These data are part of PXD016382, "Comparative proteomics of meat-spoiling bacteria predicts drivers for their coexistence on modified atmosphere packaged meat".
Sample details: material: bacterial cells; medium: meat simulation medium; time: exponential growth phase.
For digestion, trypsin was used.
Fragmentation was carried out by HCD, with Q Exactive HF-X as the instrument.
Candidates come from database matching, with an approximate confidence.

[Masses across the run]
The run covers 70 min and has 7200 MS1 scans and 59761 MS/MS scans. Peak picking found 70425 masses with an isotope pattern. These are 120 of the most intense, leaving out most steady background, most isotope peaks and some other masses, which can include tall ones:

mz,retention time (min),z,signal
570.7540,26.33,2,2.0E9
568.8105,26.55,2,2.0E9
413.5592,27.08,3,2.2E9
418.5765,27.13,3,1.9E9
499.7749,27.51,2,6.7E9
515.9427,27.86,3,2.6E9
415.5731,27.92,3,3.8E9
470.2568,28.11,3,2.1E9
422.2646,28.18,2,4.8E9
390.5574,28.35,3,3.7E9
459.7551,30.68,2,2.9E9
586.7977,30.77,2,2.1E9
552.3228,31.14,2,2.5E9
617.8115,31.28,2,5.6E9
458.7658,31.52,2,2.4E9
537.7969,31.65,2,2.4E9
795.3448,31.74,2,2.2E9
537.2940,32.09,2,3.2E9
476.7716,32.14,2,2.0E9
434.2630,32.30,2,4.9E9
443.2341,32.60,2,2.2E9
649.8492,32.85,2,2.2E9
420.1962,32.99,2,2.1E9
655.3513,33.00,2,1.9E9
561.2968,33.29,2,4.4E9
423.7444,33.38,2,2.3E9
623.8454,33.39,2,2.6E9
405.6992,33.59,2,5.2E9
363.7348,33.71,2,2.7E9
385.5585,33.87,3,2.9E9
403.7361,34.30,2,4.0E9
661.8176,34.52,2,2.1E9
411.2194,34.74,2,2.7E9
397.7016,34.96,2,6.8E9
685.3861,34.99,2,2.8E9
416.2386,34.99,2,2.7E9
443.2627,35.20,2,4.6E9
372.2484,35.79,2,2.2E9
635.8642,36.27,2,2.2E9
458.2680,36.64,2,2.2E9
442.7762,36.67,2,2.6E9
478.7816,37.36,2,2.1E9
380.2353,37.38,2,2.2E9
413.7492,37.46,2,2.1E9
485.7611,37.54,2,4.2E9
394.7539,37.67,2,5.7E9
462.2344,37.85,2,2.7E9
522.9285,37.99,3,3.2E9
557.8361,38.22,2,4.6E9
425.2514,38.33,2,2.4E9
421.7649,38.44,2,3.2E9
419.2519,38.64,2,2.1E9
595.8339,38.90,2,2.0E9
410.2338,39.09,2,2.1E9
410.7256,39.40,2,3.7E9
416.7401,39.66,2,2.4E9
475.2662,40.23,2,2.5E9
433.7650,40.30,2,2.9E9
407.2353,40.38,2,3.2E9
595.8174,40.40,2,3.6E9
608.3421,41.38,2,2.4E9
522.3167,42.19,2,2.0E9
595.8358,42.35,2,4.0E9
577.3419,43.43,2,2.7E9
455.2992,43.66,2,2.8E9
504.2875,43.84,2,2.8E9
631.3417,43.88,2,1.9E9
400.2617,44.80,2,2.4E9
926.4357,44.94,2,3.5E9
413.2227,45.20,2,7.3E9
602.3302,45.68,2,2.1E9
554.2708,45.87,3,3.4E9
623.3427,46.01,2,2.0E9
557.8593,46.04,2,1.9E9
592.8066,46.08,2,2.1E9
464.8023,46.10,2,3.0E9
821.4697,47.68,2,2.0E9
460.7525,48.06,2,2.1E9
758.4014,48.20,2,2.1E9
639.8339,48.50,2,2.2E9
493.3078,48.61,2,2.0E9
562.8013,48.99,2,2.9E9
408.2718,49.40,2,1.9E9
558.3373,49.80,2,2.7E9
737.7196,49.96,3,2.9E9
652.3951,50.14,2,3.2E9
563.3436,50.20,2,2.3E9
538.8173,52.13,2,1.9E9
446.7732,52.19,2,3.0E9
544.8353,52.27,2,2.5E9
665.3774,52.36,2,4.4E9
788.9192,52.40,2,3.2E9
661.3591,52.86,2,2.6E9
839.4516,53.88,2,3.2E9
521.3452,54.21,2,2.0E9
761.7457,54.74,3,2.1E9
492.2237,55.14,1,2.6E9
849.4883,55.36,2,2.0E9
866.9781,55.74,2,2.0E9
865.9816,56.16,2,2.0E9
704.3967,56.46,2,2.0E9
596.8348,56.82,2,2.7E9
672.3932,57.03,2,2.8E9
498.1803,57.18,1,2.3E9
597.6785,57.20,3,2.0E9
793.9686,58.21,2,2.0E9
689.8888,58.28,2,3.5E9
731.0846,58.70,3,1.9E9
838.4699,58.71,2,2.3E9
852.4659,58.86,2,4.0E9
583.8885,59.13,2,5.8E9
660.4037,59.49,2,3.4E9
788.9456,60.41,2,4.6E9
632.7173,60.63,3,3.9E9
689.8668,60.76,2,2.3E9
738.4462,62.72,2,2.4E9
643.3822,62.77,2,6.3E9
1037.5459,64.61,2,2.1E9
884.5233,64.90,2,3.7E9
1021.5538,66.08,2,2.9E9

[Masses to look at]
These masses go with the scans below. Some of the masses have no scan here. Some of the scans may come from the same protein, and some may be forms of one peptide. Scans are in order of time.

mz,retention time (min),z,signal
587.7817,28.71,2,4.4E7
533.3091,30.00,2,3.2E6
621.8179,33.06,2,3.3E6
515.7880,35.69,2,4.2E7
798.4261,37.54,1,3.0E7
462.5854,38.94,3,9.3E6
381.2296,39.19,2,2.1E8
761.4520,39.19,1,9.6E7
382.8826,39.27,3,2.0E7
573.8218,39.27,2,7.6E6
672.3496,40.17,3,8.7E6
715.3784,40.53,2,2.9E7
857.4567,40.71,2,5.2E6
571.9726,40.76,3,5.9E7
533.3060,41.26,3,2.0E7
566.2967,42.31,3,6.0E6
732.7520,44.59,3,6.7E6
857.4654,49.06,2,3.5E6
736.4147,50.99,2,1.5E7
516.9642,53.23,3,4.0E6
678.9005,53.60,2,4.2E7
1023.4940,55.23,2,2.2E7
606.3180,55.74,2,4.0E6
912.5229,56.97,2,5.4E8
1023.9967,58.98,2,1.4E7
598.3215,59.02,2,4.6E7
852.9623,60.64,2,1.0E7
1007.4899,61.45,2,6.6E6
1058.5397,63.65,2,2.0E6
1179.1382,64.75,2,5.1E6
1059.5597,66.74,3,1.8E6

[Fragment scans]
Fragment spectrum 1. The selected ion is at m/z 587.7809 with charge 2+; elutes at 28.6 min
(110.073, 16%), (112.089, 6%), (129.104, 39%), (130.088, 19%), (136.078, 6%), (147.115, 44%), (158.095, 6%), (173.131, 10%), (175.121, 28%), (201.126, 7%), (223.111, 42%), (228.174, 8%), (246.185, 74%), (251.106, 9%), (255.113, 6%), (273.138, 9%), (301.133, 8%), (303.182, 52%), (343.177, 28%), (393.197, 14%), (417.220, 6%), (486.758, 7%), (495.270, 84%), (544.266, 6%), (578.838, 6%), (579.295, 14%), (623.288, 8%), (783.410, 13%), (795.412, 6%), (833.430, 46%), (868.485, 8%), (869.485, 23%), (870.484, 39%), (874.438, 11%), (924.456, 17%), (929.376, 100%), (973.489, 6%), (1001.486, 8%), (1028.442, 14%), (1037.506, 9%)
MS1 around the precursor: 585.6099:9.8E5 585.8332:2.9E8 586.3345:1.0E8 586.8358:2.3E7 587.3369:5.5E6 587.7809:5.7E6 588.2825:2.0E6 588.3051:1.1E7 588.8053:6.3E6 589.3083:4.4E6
First choice: SYEDRYDVK (very strong)
Explained peaks: b7+ at 929.376 | y2+ at 246.185 | y1+ at 147.115 | a2+ at 223.111 | y1-H2O+ at 129.104 | y1-NH3+ at 130.088 | y7+ at 924.456 | b8+ at 1028.442 | b2+ at 251.106 | y2-H2O+ at 228.174 | immonium R-NH3 at 112.089 | immonium Y at 136.078 | y8++ at 544.266 | y6+ at 795.412
Further peaks fit a co-eluting peptide: ADRPITESMR, charge 2, m/z 588.30; its peaks: y1+ at 175.121 | b3+ at 343.177 | y3+ at 393.197 | y5+ at 623.288 | b7+ at 783.410 | y7+ at 833.430 | b9+ at 1001.486

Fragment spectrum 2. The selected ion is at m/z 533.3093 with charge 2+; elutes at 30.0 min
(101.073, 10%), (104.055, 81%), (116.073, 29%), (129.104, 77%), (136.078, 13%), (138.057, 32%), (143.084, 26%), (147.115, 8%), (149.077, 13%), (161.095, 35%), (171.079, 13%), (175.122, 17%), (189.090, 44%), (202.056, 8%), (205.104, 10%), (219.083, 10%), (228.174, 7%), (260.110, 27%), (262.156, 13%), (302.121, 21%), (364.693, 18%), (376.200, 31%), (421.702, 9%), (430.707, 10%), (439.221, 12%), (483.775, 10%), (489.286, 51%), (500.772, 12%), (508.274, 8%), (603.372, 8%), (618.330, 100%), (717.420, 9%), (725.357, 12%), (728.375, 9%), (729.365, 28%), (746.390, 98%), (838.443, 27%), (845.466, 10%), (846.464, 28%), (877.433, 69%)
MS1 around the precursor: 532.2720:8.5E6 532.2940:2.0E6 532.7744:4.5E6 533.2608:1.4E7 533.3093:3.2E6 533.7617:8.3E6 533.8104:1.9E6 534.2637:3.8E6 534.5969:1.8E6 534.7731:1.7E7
First choice: VKLTYDQAK (strong)
Explained peaks: y1-H2O+ at 129.104 | y7+ at 838.443 | immonium Y at 136.078 | y6+ at 725.357 | immonium Q at 101.073 | y8++ at 483.775 | y1+ at 147.115 | b2+ at 228.174

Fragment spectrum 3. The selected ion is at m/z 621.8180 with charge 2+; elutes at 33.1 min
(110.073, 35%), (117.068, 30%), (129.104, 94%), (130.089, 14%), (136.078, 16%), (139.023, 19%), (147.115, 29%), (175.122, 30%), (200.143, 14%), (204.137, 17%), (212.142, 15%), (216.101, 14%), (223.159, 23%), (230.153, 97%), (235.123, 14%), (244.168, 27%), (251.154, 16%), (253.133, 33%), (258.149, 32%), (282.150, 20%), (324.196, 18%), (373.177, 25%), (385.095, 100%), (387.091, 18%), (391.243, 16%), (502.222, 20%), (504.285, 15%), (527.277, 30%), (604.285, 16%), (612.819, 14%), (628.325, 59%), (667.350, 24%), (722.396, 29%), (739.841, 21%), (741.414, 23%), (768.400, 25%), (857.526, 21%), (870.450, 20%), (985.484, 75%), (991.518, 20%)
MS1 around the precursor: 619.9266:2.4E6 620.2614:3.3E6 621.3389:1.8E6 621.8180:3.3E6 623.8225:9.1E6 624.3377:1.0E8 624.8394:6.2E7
First choice: [Carbamidomethyl]-SLDEITGTGHR (moderate)
Explained peaks: a2+ at 230.153 | y9+ at 985.484 | y6+ at 628.325 | immonium H at 110.073 | b2+ at 258.149 | a1+ at 117.068 | y5+ at 527.277 | y1+ at 175.122 | b3+ at 373.177 | y7+ at 741.414 | b4+ at 502.222 | y8+ at 870.450 | int(GTG) at 216.101

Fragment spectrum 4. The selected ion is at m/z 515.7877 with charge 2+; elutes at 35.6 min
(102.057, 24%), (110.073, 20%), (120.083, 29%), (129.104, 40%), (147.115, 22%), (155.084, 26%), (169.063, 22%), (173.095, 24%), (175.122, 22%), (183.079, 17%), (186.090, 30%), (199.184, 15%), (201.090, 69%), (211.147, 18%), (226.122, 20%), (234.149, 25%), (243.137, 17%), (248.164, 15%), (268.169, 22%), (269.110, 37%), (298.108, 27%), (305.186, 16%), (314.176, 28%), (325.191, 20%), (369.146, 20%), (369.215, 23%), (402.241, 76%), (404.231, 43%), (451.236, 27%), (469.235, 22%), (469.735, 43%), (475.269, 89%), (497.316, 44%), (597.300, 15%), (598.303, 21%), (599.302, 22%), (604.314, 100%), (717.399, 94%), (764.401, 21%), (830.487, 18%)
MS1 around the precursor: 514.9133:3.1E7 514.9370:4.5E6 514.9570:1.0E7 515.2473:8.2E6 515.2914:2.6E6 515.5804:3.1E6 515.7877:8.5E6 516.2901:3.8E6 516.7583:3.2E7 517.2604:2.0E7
First choice: EAILEAGATR (very strong)
Explained peaks: y6+ at 604.314 | y7+ at 717.399 | y5+ at 475.269 | b2+ at 201.090 | y4+ at 404.231 | b3+ at 314.176 | a1+ at 102.057 | a2+ at 173.095 | y1+ at 175.122 | y8+ at 830.487 | int(LE) at 243.137 | b2-H2O+ at 183.079

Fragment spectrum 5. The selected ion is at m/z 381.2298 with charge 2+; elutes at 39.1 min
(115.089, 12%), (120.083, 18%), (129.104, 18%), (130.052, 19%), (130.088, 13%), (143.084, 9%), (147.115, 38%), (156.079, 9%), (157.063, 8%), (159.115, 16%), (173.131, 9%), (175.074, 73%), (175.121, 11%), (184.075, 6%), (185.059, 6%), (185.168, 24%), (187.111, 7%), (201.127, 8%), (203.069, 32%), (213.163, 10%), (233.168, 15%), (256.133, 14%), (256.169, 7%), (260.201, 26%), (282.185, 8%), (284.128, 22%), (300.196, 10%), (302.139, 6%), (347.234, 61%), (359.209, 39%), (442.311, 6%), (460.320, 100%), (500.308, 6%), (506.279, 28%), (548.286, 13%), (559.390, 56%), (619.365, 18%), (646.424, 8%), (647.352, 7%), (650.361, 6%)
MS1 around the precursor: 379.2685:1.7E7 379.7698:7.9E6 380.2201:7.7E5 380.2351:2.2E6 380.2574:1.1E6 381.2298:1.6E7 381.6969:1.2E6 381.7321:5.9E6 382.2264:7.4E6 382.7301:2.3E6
First choice: DSVISIK (very strong)
Explained peaks: y4+ at 460.320 | a2+ at 175.074 | y3+ at 347.234 | y5+ at 559.390 | y1+ at 147.115 | b2+ at 203.069 | y2+ at 260.201 | int(VI-CO) at 185.168 | b3-H2O+ at 284.128 | y1-H2O+ at 129.104 | int(SV-CO) at 159.115 | y1-NH3+ at 130.088 | int(VI) at 213.163 | int(SVI) at 300.196 | int(IS-CO) at 173.131 | y6+ at 646.424 | int(IS) at 201.127 | int(SVI-H2O) at 282.185 | int(SV) at 187.111 | b3+ at 302.139 | y4-H2O+ at 442.311 | b2-H2O+ at 185.059

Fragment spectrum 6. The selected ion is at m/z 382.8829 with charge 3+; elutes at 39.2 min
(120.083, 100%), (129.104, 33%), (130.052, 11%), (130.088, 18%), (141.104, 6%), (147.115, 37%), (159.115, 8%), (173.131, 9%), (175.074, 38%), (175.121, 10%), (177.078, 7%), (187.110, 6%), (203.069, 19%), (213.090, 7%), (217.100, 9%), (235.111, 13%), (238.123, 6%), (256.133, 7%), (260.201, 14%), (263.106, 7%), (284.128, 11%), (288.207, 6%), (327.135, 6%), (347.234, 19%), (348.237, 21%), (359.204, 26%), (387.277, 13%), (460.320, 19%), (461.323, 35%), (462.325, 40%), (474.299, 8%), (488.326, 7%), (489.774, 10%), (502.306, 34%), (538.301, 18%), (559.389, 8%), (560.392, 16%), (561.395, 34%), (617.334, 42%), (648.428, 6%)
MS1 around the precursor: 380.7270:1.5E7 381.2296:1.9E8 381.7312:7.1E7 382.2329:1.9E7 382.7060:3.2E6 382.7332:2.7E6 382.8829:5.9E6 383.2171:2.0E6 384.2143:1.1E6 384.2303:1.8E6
First choice: APDNFKDVLK (very strong)
Explained peaks: immonium F at 120.083 | y1+ at 147.115 | y1-H2O+ at 129.104 | y9+++ at 359.204 | y1-NH3+ at 130.088 | y9++ at 538.301 | y2+ at 260.201 | b3+ at 284.128 | y8++ at 489.774 | y4+ at 474.299 | a3+ at 256.133 | a2+ at 141.104 | int(PDN) at 327.135

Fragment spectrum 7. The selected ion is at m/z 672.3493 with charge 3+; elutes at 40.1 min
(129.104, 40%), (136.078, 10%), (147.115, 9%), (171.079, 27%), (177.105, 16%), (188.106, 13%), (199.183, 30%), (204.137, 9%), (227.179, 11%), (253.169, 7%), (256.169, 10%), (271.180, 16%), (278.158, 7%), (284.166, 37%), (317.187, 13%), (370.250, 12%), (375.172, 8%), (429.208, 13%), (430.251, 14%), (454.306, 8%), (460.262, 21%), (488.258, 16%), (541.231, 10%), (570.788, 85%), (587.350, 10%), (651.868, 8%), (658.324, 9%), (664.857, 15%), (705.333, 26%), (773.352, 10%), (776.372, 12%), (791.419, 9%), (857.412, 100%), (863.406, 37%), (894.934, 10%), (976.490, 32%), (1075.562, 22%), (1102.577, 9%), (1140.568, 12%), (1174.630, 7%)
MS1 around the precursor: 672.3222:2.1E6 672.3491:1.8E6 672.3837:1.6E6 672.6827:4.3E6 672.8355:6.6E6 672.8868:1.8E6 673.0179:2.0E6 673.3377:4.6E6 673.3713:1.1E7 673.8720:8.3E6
First choice: IISC[Carbamidomethyl]HIGN[Deamidated]GASIC[Carbamidomethyl]AIKDGK (weak)
Explained peaks: y1-H2O+ at 129.104 | a2+ at 199.183 | b2+ at 227.179 | y17++ at 894.934 | y1+ at 147.115 | y7+ at 791.419 | y11-NH3+ at 1102.577 | y2+ at 204.137

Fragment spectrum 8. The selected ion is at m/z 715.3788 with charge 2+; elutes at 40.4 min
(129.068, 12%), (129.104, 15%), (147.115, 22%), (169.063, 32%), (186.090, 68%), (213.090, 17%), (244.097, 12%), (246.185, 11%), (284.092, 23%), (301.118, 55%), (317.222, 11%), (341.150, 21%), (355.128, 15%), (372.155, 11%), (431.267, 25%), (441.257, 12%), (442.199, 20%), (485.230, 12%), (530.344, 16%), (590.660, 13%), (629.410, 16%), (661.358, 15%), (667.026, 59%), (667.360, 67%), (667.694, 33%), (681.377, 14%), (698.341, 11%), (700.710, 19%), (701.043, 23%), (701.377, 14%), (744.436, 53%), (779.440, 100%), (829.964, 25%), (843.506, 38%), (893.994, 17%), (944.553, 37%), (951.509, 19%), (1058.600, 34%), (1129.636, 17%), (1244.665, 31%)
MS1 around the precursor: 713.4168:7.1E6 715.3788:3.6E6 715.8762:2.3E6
First choice: GQDANTVDVVNAVK (very strong)
Explained peaks: b2+ at 186.090 | b3+ at 301.118 | y7+ at 744.436 | y8+ at 843.506 | y9+ at 944.553 | y10+ at 1058.600 | b2-NH3+ at 169.063 | y12+ at 1244.665 | y4+ at 431.267 | b3-NH3+ at 284.092 | y1+ at 147.115 | y11+ at 1129.636 | y6+ at 629.410 | y1-H2O+ at 129.104 | b4-NH3+ at 355.128 | int(QD) at 244.097 | y2+ at 246.185 | y3+ at 317.222 | b4+ at 372.155

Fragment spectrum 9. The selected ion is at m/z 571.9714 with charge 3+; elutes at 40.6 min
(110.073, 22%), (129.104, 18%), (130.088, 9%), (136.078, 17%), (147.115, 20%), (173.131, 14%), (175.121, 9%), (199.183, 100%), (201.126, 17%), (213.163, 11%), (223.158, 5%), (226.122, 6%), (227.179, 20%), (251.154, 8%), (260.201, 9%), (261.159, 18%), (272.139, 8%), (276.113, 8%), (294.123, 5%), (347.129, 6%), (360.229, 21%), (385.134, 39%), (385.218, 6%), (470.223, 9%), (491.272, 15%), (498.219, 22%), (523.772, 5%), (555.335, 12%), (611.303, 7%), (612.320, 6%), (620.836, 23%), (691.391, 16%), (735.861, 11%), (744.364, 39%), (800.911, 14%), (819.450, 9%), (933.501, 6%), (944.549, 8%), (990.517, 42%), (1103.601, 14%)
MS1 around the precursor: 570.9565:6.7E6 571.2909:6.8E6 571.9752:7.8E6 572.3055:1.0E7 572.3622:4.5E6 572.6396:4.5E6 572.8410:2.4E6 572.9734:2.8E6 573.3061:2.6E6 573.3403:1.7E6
First choice: IISC[Carbamidomethyl]HIGNGASIC[Carbamidomethyl]AIK (very strong)
Explained peaks: a2+ at 199.183 | y10+ at 990.517 | y14++ at 744.364 | int(SC[Carbamidomethyl]H) at 385.134 | y12++ at 620.836 | int(ISC[Carbamidomethyl]H) at 498.219 | immonium H at 110.073 | b2+ at 227.179 | y1+ at 147.115 | y1-H2O+ at 129.104 | int(IS) at 201.126 | y6+ at 691.391 | y4+ at 491.272 | y11+ at 1103.601 | y15++ at 800.911 | int(IS-CO) at 173.131 | y14-NH3++ at 735.861 | y8+ at 819.450 | y1-NH3+ at 130.088 | y2+ at 260.201 | int(HI) at 251.154 | b5+ at 611.303 | y9+ at 933.501 | b12++ at 612.320 | int(HI-CO) at 223.158

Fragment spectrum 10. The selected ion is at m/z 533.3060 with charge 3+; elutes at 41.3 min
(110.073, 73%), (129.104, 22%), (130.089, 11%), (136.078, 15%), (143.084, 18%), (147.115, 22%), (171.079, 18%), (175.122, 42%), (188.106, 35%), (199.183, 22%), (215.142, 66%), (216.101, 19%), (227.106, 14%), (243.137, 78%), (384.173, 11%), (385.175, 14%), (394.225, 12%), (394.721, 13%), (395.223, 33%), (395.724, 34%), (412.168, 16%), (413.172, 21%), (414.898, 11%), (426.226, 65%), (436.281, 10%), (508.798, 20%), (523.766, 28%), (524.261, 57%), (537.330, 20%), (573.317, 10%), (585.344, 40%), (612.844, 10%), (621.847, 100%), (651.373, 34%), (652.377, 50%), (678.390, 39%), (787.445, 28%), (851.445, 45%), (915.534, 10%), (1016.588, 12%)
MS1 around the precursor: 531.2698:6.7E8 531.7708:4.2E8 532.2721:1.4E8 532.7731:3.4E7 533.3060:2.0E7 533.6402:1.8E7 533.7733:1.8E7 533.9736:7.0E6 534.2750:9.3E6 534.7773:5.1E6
First choice: LELPETTTKPVVDR (very strong)
Explained peaks: y11++ at 621.847 | b2+ at 243.137 | a2+ at 215.142 | y1+ at 175.122 | y5+ at 585.344 | y12++ at 678.390 | y9++ at 508.798 | y9+ at 1016.588 | y11+++ at 414.898 | y11-H2O++ at 612.844 | y8+ at 915.534 | y10++ at 573.317

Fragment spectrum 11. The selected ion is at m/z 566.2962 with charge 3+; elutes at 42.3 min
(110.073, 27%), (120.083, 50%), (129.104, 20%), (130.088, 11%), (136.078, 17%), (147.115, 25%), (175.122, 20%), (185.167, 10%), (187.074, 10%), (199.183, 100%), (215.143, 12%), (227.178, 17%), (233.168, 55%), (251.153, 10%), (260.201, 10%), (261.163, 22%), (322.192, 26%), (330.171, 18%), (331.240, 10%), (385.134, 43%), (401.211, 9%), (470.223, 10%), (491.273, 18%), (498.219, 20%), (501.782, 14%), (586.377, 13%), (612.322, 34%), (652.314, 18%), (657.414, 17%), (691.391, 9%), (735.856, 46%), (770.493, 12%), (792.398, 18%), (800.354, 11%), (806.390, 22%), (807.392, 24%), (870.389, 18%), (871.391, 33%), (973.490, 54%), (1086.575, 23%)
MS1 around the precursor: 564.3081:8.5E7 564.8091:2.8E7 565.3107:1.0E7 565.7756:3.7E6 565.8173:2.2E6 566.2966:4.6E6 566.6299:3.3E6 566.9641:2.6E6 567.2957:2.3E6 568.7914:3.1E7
Compared with scan 9, this peptide measures about 17.03 Da lighter. The peaks in common include scan 9's b2+, y1+, y2+, y4+ and y6+. Shifted by that mass, divided by the ion's charge: that scan's y10+ to 973.490, y11+ to 1086.575, y12++ to 612.322, y14++ to 735.856, y15++ to 792.398.
First choice: IISC[Carbamidomethyl]HIGN[Ammonia-loss]GASIC[Carbamidomethyl]AIK (moderate)
Explained peaks: a2+ at 199.183 | y10+ at 973.490 | y14++ at 735.856 | int(SC[Carbamidomethyl]H) at 385.134 | y12++ at 612.322 | immonium H at 110.073 | y1+ at 147.115 | y11+ at 1086.575 | int(ISC[Carbamidomethyl]H) at 498.219 | y1-H2O+ at 129.104 | y4+ at 491.273 | y15++ at 792.398 | b2+ at 227.178 | y1-NH3+ at 130.088 | y3+ at 331.240 | y2+ at 260.201 | int(HI) at 251.153 | y6+ at 691.391

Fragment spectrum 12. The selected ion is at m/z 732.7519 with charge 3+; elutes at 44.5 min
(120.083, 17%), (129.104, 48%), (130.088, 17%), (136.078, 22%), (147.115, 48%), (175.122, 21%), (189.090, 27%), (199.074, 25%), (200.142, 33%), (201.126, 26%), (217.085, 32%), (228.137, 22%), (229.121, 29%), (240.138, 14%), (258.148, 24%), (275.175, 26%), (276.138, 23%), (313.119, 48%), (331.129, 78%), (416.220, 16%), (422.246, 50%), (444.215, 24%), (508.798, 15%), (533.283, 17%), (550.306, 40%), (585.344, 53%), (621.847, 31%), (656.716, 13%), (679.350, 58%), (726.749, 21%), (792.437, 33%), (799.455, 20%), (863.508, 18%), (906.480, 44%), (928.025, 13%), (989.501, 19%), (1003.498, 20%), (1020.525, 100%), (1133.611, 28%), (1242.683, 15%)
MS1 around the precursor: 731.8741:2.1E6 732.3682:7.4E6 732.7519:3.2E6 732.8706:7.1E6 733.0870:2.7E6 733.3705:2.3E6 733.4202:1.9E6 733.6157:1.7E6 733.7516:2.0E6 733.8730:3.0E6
Relative to scan 10, this peptide measures about 598.34 Da heavier. Recurring here: that scan's y1+, y5+, y9++ and y11++.
First choice: EVIEKLELPETTTKPVVDR (strong)
Explained peaks: y5+ at 585.344 | y11++ at 621.847 | b2+ at 229.121 | a2+ at 201.126 | y1+ at 175.122 | p-H2O+++ at 726.749 | y14++ at 799.455 | y15++ at 863.508 | y11+ at 1242.683 | y9++ at 508.798 | y16++ at 928.025 | y17+++ at 656.716

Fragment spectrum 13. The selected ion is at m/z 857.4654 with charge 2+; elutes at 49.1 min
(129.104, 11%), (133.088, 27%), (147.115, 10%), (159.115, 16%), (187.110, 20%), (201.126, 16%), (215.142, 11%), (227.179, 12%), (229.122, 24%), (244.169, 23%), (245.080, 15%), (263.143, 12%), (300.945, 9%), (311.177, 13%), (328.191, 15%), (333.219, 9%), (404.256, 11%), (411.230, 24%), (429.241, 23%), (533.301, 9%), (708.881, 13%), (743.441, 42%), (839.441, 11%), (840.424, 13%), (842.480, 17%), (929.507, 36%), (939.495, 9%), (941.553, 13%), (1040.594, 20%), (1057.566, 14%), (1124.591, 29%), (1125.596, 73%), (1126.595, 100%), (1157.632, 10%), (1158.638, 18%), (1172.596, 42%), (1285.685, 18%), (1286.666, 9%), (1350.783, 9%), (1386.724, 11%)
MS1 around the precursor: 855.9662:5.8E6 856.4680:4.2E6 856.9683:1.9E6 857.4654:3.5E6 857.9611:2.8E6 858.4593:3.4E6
First choice: IDVTLDQGEPIEASVK (very strong)
Explained peaks: y11+ at 1172.596 | y7+ at 743.441 | y9+ at 929.507 | b2+ at 229.122 | b4-H2O+ at 411.230 | b4+ at 429.241 | y12+ at 1285.685 | a2+ at 201.126 | b3+ at 328.191 | y10+ at 1057.566 | y1-H2O+ at 129.104 | y4+ at 404.256 | y13+ at 1386.724 | y1+ at 147.115 | y5+ at 533.301 | y3+ at 333.219

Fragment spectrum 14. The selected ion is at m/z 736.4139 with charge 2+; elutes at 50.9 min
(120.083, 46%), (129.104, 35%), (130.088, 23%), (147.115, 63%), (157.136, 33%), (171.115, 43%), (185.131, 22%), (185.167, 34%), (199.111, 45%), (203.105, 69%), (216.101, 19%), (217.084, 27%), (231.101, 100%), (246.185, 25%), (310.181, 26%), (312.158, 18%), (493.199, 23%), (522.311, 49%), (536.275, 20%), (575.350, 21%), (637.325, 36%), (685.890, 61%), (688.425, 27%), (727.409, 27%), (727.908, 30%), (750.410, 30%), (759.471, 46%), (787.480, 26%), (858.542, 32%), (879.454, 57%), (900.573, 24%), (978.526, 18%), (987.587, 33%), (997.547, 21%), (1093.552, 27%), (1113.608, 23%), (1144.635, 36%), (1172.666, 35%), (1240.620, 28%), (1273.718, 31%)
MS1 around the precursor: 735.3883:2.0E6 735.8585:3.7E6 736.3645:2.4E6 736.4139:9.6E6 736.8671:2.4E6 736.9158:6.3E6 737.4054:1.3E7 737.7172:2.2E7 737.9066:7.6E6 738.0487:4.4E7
First choice: TPTGQEVALSELVK (very strong)
Explained peaks: y1+ at 147.115 | y13++ at 685.890 | y7+ at 759.471 | b2+ at 199.111 | a2+ at 171.115 | y1-H2O+ at 129.104 | y11+ at 1172.666 | y9+ at 987.587 | int(AL-CO) at 157.136 | y8+ at 858.542 | y12+ at 1273.718 | p-NH3++ at 727.908 | p-H2O++ at 727.409 | int(SE) at 217.084 | y2+ at 246.185 | y1-NH3+ at 130.088 | int(AL) at 185.131 | y5+ at 575.350
Further peaks fit a co-eluting peptide: TEFDVELTSAGSSK, charge 2, m/z 735.86; its peaks: b2+ at 231.101 | b4+ at 493.199 | y6+ at 536.275 | y7+ at 637.325 | y8+ at 750.410 | y9+ at 879.454 | y10+ at 978.526 | y11+ at 1093.552 | y12+ at 1240.620

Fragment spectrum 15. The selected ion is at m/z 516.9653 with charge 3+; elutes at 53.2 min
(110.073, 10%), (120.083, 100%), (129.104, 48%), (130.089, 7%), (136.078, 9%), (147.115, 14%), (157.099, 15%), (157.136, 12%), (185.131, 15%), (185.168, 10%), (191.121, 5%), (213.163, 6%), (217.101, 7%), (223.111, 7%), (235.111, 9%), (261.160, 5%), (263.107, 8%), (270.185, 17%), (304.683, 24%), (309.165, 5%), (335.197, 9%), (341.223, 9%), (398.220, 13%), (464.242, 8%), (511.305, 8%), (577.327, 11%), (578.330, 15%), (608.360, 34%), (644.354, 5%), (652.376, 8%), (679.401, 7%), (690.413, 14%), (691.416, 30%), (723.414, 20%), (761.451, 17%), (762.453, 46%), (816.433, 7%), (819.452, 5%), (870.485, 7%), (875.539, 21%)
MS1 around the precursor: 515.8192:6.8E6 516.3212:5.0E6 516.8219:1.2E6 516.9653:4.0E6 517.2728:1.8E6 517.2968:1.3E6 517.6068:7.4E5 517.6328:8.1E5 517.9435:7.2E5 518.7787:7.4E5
First choice: EID[Dehydrated]KLAAFAPLHNK (weak) / E[Dehydrated]IDKLAAFAPLHNK (very weak)
The fragments leave the site open.
Explained peaks for the leading candidate: immonium F at 120.083 | y1-H2O+ at 129.104 | y5+ at 608.360 | y5++ at 304.683 | b7+ at 723.414 | int(LA) at 185.131 | y1+ at 147.115 | y3+ at 398.220 | int(LA-CO) at 157.136 | immonium H at 110.073 | b6+ at 652.376 | y4+ at 511.305 | y6+ at 679.401 | y1-NH3+ at 130.089 | b8+ at 870.485 | y2+ at 261.160

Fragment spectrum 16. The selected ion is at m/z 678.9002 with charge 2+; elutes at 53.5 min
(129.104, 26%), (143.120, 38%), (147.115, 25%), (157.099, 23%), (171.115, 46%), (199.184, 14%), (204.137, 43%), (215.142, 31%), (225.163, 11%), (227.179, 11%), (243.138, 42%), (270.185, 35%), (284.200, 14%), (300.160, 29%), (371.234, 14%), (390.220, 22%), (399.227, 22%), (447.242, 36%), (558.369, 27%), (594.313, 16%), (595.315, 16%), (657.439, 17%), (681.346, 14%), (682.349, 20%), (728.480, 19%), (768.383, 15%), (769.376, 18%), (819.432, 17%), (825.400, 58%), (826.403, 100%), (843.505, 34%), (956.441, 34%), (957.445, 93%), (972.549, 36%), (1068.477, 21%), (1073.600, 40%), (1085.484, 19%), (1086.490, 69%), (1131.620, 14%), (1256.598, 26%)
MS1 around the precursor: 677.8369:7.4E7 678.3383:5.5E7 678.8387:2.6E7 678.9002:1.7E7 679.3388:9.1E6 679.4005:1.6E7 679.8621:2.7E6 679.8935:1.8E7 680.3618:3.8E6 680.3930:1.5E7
First choice: LGLTEDAVAQVIK (very strong)
Explained peaks: b2+ at 171.115 | y10+ at 1073.600 | a2+ at 143.120 | y9+ at 972.549 | y8+ at 843.505 | y5+ at 558.369 | y1-H2O+ at 129.104 | y1+ at 147.115 | b7-H2O+ at 682.349 | y7+ at 728.480 | y6+ at 657.439 | b3+ at 284.200
Further peaks fit a co-eluting peptide: VGIEMGSSFGWGK, charge 2, m/z 677.83; its peaks: b2+ at 157.099 | y2+ at 204.137 | b3+ at 270.185 | y3+ at 390.220 | b4+ at 399.227 | y4+ at 447.242 | y5+ at 594.313 | y6+ at 681.346 | y7+ at 768.383 | y8+ at 825.400 | y9+ at 956.441 | y10+ at 1085.484

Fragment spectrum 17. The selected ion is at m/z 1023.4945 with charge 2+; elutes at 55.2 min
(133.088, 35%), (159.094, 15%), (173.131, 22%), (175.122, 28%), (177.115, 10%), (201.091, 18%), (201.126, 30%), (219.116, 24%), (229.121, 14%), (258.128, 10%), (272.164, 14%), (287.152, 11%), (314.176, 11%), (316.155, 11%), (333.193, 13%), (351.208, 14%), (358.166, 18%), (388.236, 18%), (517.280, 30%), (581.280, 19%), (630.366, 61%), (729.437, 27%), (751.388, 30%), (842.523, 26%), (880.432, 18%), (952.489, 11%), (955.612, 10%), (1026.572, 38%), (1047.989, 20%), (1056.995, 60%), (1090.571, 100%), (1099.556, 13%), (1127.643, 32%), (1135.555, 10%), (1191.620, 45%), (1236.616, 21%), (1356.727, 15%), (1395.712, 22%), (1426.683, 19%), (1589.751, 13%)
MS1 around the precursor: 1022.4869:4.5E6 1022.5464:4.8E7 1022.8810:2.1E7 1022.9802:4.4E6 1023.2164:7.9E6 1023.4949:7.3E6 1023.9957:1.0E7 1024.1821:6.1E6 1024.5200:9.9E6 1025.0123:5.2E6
First choice: SLDTSM[Oxidation]GFTPLEGLTM[Oxidation]GTR (very strong)
Explained peaks: y10+ at 1090.571 | y11+ at 1191.620 | y10-CH4SO+ at 1026.572 | y7+ at 751.388 | b2+ at 201.126 | y1+ at 175.122 | a2+ at 173.131 | y13+ at 1395.712 | y5+ at 581.280 | y8+ at 880.432 | int(GLT) at 272.164 | y3+ at 333.193 | b3+ at 316.155
Further peaks fit a co-eluting peptide: AEIETM[Oxidation]NDGDILVLENVR, charge 2, m/z 1024.02; its peaks: b2+ at 201.091 | b3+ at 314.176 | y3+ at 388.236 | y4+ at 517.280 | y5+ at 630.366 | y6+ at 729.437 | y7+ at 842.523 | y8+ at 955.612 | y12+ at 1356.727

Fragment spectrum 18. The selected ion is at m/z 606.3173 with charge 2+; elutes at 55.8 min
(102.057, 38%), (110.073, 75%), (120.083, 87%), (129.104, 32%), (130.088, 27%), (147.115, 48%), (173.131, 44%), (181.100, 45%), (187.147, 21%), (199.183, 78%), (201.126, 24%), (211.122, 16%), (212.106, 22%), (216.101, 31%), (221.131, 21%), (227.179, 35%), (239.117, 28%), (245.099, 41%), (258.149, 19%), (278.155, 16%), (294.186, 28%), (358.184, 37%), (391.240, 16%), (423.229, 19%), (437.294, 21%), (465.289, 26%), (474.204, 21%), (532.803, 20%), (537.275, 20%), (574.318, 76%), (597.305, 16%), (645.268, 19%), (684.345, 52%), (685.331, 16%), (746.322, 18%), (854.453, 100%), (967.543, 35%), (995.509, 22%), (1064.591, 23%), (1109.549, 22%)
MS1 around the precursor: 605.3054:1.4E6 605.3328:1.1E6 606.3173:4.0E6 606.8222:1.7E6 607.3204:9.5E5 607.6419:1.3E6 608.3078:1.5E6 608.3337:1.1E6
First choice: M[Oxidation]PLGIFNFEK (very strong)
Explained peaks: y7+ at 854.453 | immonium F at 120.083 | p-CH4SO++ at 574.318 | y5+ at 684.345 | y1+ at 147.115 | b2-CH4SO+ at 181.100 | b2+ at 245.099 | immonium E at 102.057 | b3+ at 358.184 | y8+ at 967.543 | y1-H2O+ at 129.104 | b3-CH4SO+ at 294.186 | y1-NH3+ at 130.088 | y9+ at 1064.591 | y9++ at 532.803 | y4+ at 537.275 | y3+ at 423.229 | y2-H2O+ at 258.149

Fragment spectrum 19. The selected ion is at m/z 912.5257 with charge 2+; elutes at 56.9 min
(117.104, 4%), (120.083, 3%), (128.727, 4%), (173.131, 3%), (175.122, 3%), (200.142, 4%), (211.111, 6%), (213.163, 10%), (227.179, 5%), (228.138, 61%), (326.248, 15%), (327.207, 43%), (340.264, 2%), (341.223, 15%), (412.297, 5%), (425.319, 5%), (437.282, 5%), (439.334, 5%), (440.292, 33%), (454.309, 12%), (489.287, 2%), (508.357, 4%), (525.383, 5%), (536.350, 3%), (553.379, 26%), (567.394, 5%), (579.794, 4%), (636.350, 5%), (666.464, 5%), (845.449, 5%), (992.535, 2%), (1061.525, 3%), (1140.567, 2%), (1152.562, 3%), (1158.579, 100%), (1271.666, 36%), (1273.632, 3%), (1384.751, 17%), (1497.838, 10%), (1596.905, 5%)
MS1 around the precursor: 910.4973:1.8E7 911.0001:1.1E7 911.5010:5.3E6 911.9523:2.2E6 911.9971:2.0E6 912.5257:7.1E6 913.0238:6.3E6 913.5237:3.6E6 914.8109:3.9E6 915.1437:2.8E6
First choice: VQVLIIPTDEEVEIAR (very strong)
Explained peaks: y10+ at 1158.579 | b2+ at 228.138 | b3+ at 327.207 | y11+ at 1271.666 | b4+ at 440.292 | b5+ at 553.379 | y12+ at 1384.751 | int(QVL) at 341.223 | int(VLI) at 326.248 | int(QVLI) at 454.309 | int(VL) at 213.163 | y13+ at 1497.838 | b2-NH3+ at 211.111 | a5+ at 525.383 | y14+ at 1596.905 | y7+ at 845.449 | int(LI) at 227.179 | a4+ at 412.297 | b6+ at 666.464 | int(VLII) at 439.334 | y10++ at 579.794 | a2+ at 200.142 | y1+ at 175.122 | b5-NH3+ at 536.350 | y9+ at 1061.525 | int(LII) at 340.264 | y10-H2O+ at 1140.567

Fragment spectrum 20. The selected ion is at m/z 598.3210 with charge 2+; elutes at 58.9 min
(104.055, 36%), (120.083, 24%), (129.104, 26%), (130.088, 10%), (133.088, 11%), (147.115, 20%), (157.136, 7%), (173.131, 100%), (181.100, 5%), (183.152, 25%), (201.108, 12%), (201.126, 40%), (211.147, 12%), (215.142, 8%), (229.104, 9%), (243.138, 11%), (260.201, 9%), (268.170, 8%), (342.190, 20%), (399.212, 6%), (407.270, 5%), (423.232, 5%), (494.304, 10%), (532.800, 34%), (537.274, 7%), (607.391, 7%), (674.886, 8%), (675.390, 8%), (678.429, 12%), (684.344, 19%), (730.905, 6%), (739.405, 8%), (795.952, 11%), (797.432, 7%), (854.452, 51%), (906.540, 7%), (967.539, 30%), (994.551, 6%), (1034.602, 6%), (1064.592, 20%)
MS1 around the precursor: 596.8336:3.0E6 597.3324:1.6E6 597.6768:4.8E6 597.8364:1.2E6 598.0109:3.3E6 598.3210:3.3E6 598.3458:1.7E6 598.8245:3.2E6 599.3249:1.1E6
Compared with scan 18, this peptide measures about 15.99 Da lighter. Shared peaks include scan 18's y1+, y3+, y4+, y5+, y7+, y8+, y9+ and y9++. Moved by the same mass: that scan's b2+ to 229.104, b3+ to 342.190.
First choice: MPLGIFNFEK (very strong)
Explained peaks: y7+ at 854.452 | immonium M at 104.055 | y9++ at 532.800 | y8+ at 967.539 | y1-H2O+ at 129.104 | int(PL-CO) at 183.152 | immonium F at 120.083 | y1+ at 147.115 | b3+ at 342.190 | y9+ at 1064.592 | y5+ at 684.344 | a2+ at 201.108 | int(PL) at 211.147 | y1-NH3+ at 130.088 | b2+ at 229.104 | int(PLG) at 268.170 | y6+ at 797.432 | y4+ at 537.274 | b4+ at 399.212 | y3+ at 423.232
Further peaks fit a co-eluting peptide: SLLEADKQDLALSFLK, charge 3, m/z 597.68; its peaks: b2+ at 201.126 | y2+ at 260.201 | y3+ at 407.270 | y4+ at 494.304 | y5+ at 607.391 | y6+ at 678.429 | y8+ at 906.540 | y9+ at 1034.602

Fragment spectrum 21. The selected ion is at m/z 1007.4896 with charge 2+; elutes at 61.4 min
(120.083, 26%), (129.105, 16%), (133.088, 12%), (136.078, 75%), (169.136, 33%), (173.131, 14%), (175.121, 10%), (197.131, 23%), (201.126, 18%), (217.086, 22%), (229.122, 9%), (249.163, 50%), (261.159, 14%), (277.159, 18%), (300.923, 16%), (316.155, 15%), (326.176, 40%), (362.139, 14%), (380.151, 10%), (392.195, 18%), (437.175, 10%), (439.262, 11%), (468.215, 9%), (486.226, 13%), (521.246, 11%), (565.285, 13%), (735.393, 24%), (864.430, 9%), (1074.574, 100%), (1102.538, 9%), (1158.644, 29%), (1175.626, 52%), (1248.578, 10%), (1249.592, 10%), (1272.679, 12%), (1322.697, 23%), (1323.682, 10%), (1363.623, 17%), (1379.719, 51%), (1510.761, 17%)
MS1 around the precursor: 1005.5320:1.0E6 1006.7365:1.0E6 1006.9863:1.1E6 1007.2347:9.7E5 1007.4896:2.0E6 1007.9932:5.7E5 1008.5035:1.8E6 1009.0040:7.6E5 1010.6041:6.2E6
Compared with scan 17, the neutral mass is about 32.01 Da lighter. Recurring here: scan 17's b2+, b3+ and y1+.
First choice: SLDTSMGFTPLEGLTMGTR (strong)
Explained peaks: y10+ at 1074.574 | y11+ at 1175.626 | y13+ at 1379.719 | immonium F at 120.083 | y7+ at 735.393 | y12+ at 1322.697 | int(DT) at 217.086 | b2+ at 201.126 | y14+ at 1510.761 | b3+ at 316.155 | a2+ at 173.131 | b5-H2O+ at 486.226 | y5+ at 565.285 | y1+ at 175.121 | int(LD) at 229.122 | y8+ at 864.430

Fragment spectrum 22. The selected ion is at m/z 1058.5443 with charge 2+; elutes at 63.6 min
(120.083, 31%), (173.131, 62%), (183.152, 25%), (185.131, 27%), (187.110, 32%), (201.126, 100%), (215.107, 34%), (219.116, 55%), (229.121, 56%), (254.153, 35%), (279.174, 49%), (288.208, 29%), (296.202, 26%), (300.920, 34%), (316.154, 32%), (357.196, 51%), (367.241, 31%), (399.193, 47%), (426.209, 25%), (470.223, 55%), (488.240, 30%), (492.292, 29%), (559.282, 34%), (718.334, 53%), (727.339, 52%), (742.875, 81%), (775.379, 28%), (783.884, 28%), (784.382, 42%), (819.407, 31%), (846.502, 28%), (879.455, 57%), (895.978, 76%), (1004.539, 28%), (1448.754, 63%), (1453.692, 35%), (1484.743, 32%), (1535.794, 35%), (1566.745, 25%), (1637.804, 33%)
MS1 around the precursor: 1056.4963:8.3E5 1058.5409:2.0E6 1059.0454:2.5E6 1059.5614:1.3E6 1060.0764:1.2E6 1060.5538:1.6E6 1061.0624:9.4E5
First choice: DVTTAAQEGVHQSELALSIF (strong)
Explained peaks: b5-H2O+ at 470.223 | b14-H2O++ at 718.334 | b14++ at 727.339 | y2+ at 279.174 | b4-H2O+ at 399.193 | b15++ isotope at 784.382 | b14+ at 1453.692 | b2+ at 215.107 | b6+ at 559.282 | b16+ at 1637.804 | b3+ at 316.154 | a2+ at 187.110 | b16++ at 819.407 | immonium F at 120.083 | b5+ at 488.240 | b15-NH3++ at 775.379 | b15++ at 783.884 | b15+ at 1566.745

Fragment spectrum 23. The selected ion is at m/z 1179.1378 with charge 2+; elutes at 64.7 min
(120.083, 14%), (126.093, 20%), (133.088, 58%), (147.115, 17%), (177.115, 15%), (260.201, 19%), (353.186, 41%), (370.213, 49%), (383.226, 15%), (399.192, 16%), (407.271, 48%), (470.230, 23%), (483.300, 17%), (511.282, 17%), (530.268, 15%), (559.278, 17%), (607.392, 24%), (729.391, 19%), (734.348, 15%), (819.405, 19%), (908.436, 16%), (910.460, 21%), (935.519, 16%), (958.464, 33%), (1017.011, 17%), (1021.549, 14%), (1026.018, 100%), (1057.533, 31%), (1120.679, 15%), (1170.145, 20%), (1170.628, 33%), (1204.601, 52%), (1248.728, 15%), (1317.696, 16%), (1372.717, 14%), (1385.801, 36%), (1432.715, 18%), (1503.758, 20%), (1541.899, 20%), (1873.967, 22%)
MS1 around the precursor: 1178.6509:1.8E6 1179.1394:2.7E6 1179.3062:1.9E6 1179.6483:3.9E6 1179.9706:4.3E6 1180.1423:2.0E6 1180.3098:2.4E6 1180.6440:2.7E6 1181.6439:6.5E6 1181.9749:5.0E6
First choice: DVTTAAQEGVHQSELALSIFIK (very strong)
Explained peaks: y3+ at 407.271 | y12+ at 1385.801 | p-NH3++ at 1170.628 | y5+ at 607.392 | b5-H2O+ at 470.230 | b18-H2O++ at 910.460 | p-H2O++ at 1170.145 | y14+ at 1541.899 | b16++ at 819.405 | y2+ at 260.201 | y1+ at 147.115 | b6+ at 559.278 | b4-H2O+ at 399.192 | y17++ at 935.519 | y10+ at 1120.679 | y11+ at 1248.728 | immonium F at 120.083

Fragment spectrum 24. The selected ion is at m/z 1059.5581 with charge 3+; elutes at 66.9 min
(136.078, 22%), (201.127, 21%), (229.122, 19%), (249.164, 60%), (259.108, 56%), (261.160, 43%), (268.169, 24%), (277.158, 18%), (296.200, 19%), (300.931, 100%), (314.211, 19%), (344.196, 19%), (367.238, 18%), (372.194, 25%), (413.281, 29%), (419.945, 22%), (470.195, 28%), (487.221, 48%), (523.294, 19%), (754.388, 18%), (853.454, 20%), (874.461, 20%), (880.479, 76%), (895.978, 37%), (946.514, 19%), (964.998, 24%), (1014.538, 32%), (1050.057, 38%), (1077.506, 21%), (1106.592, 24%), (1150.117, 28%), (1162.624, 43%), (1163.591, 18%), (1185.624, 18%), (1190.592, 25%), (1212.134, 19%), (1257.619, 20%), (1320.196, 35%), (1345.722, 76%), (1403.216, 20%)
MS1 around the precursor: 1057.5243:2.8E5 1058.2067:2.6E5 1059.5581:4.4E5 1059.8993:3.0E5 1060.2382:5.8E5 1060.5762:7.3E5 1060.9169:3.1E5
First choice: SGNLDPAVVPYLMEKENLTAAEVIDVFNK (weak)
Explained peaks: y24++ at 1345.722 | b3+ at 259.108 | b5+ at 487.221 | y2+ at 261.160 | y20++ at 1162.624 | b5-NH3+ at 470.195 | b4+ at 372.194 | int(PAV) at 268.169 | immonium Y at 136.078 | b9+ at 853.454 | y8-NH3+ at 946.514 | a4+ at 344.196 | int(VVP) at 296.200 | y21++ at 1212.134 | b22-NH3++ at 1163.591 | int(PAVV) at 367.238 | b8+ at 754.388

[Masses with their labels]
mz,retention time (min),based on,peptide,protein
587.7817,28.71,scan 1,SYEDRYDVK,AcrB/AcrD/AcrF family protein (A0A1D2LEQ3)
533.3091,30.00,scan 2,VKLTYDQAK,AcrB/AcrD/AcrF family protein (A0A1D2LEQ3)
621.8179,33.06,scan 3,[Carbamidomethyl]-SLDEITGTGHR (uncertain),"ackA, if the peptide is right"
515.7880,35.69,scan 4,EAILEAGATR,AcrB/AcrD/AcrF family protein (A0A1D2LEQ3)
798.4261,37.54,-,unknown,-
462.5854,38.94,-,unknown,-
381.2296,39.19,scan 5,DSVISIK,ackA
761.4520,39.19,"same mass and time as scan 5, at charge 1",DSVISIK,ackA
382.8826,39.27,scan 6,APDNFKDVLK,AcrB/AcrD/AcrF family protein (A0A1D2LEQ3)
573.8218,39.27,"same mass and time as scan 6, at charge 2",APDNFKDVLK,AcrB/AcrD/AcrF family protein (A0A1D2LEQ3)
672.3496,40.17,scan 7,IISC[Carbamidomethyl]HIGN[Deamidated]GASIC[Carbamidomethyl]AIKDGK (only a guess),"ackA, if the peptide is right"
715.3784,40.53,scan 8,GQDANTVDVVNAVK,AcrB/AcrD/AcrF family protein (A0A1D2LEQ3)
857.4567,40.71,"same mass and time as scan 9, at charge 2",IISC[Carbamidomethyl]HIGNGASIC[Carbamidomethyl]AIK,ackA
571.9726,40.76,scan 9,IISC[Carbamidomethyl]HIGNGASIC[Carbamidomethyl]AIK,ackA
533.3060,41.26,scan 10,LELPETTTKPVVDR,AcrB/AcrD/AcrF family protein (A0A1D2LEQ3)
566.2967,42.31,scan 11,IISC[Carbamidomethyl]HIGN[Ammonia-loss]GASIC[Carbamidomethyl]AIK (uncertain),"ackA, if the peptide is right"
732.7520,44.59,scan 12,EVIEKLELPETTTKPVVDR,AcrB/AcrD/AcrF family protein (A0A1D2LEQ3)
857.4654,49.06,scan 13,IDVTLDQGEPIEASVK,AcrB/AcrD/AcrF family protein (A0A1D2LEQ3)
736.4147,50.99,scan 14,TPTGQEVALSELVK,AcrB/AcrD/AcrF family protein (A0A1D2LEQ3)
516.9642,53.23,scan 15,EID[Dehydrated]KLAAFAPLHNK (site uncertain),ackA
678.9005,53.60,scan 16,LGLTEDAVAQVIK,AcrB/AcrD/AcrF family protein (A0A1D2LEQ3)
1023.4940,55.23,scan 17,SLDTSM[Oxidation]GFTPLEGLTM[Oxidation]GTR,ackA
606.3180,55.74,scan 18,M[Oxidation]PLGIFNFEK,AcrB/AcrD/AcrF family protein (A0A1D2LEQ3)
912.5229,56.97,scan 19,VQVLIIPTDEEVEIAR,ackA
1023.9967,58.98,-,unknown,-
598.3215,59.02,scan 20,MPLGIFNFEK,AcrB/AcrD/AcrF family protein (A0A1D2LEQ3)
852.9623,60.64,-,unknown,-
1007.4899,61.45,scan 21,SLDTSMGFTPLEGLTMGTR,ackA
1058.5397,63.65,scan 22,DVTTAAQEGVHQSELALSIF,ackA
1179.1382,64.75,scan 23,DVTTAAQEGVHQSELALSIFIK,ackA
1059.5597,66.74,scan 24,SGNLDPAVVPYLMEKENLTAAEVIDVFNK (uncertain),"ackA, if the peptide is right"

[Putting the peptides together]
- Scans 1, 2, 4, 6, 8, 10, 12, 13, 14, 16, 18 and 20: 11 peptides of AcrB/AcrD/AcrF family protein (CNY62_07945, A0A1D2LEQ3). These scans cover residues 111-129, 183-191, 195-207, 213-222, 299-312, 317-341, 765-774, 779-792 and 948-957 of its 1028 residues.
- Scans 5, 9, 15, 17, 19, 21, 22 and 23: 7 peptides of Acetate kinase (ackA, A0A1D2LLN0). These scans cover residues 39-45, 111-124, 203-218, 222-240, 285-306 and 377-392 of its 401 residues. Scans 3, 7, 11 and 24 may belong here too.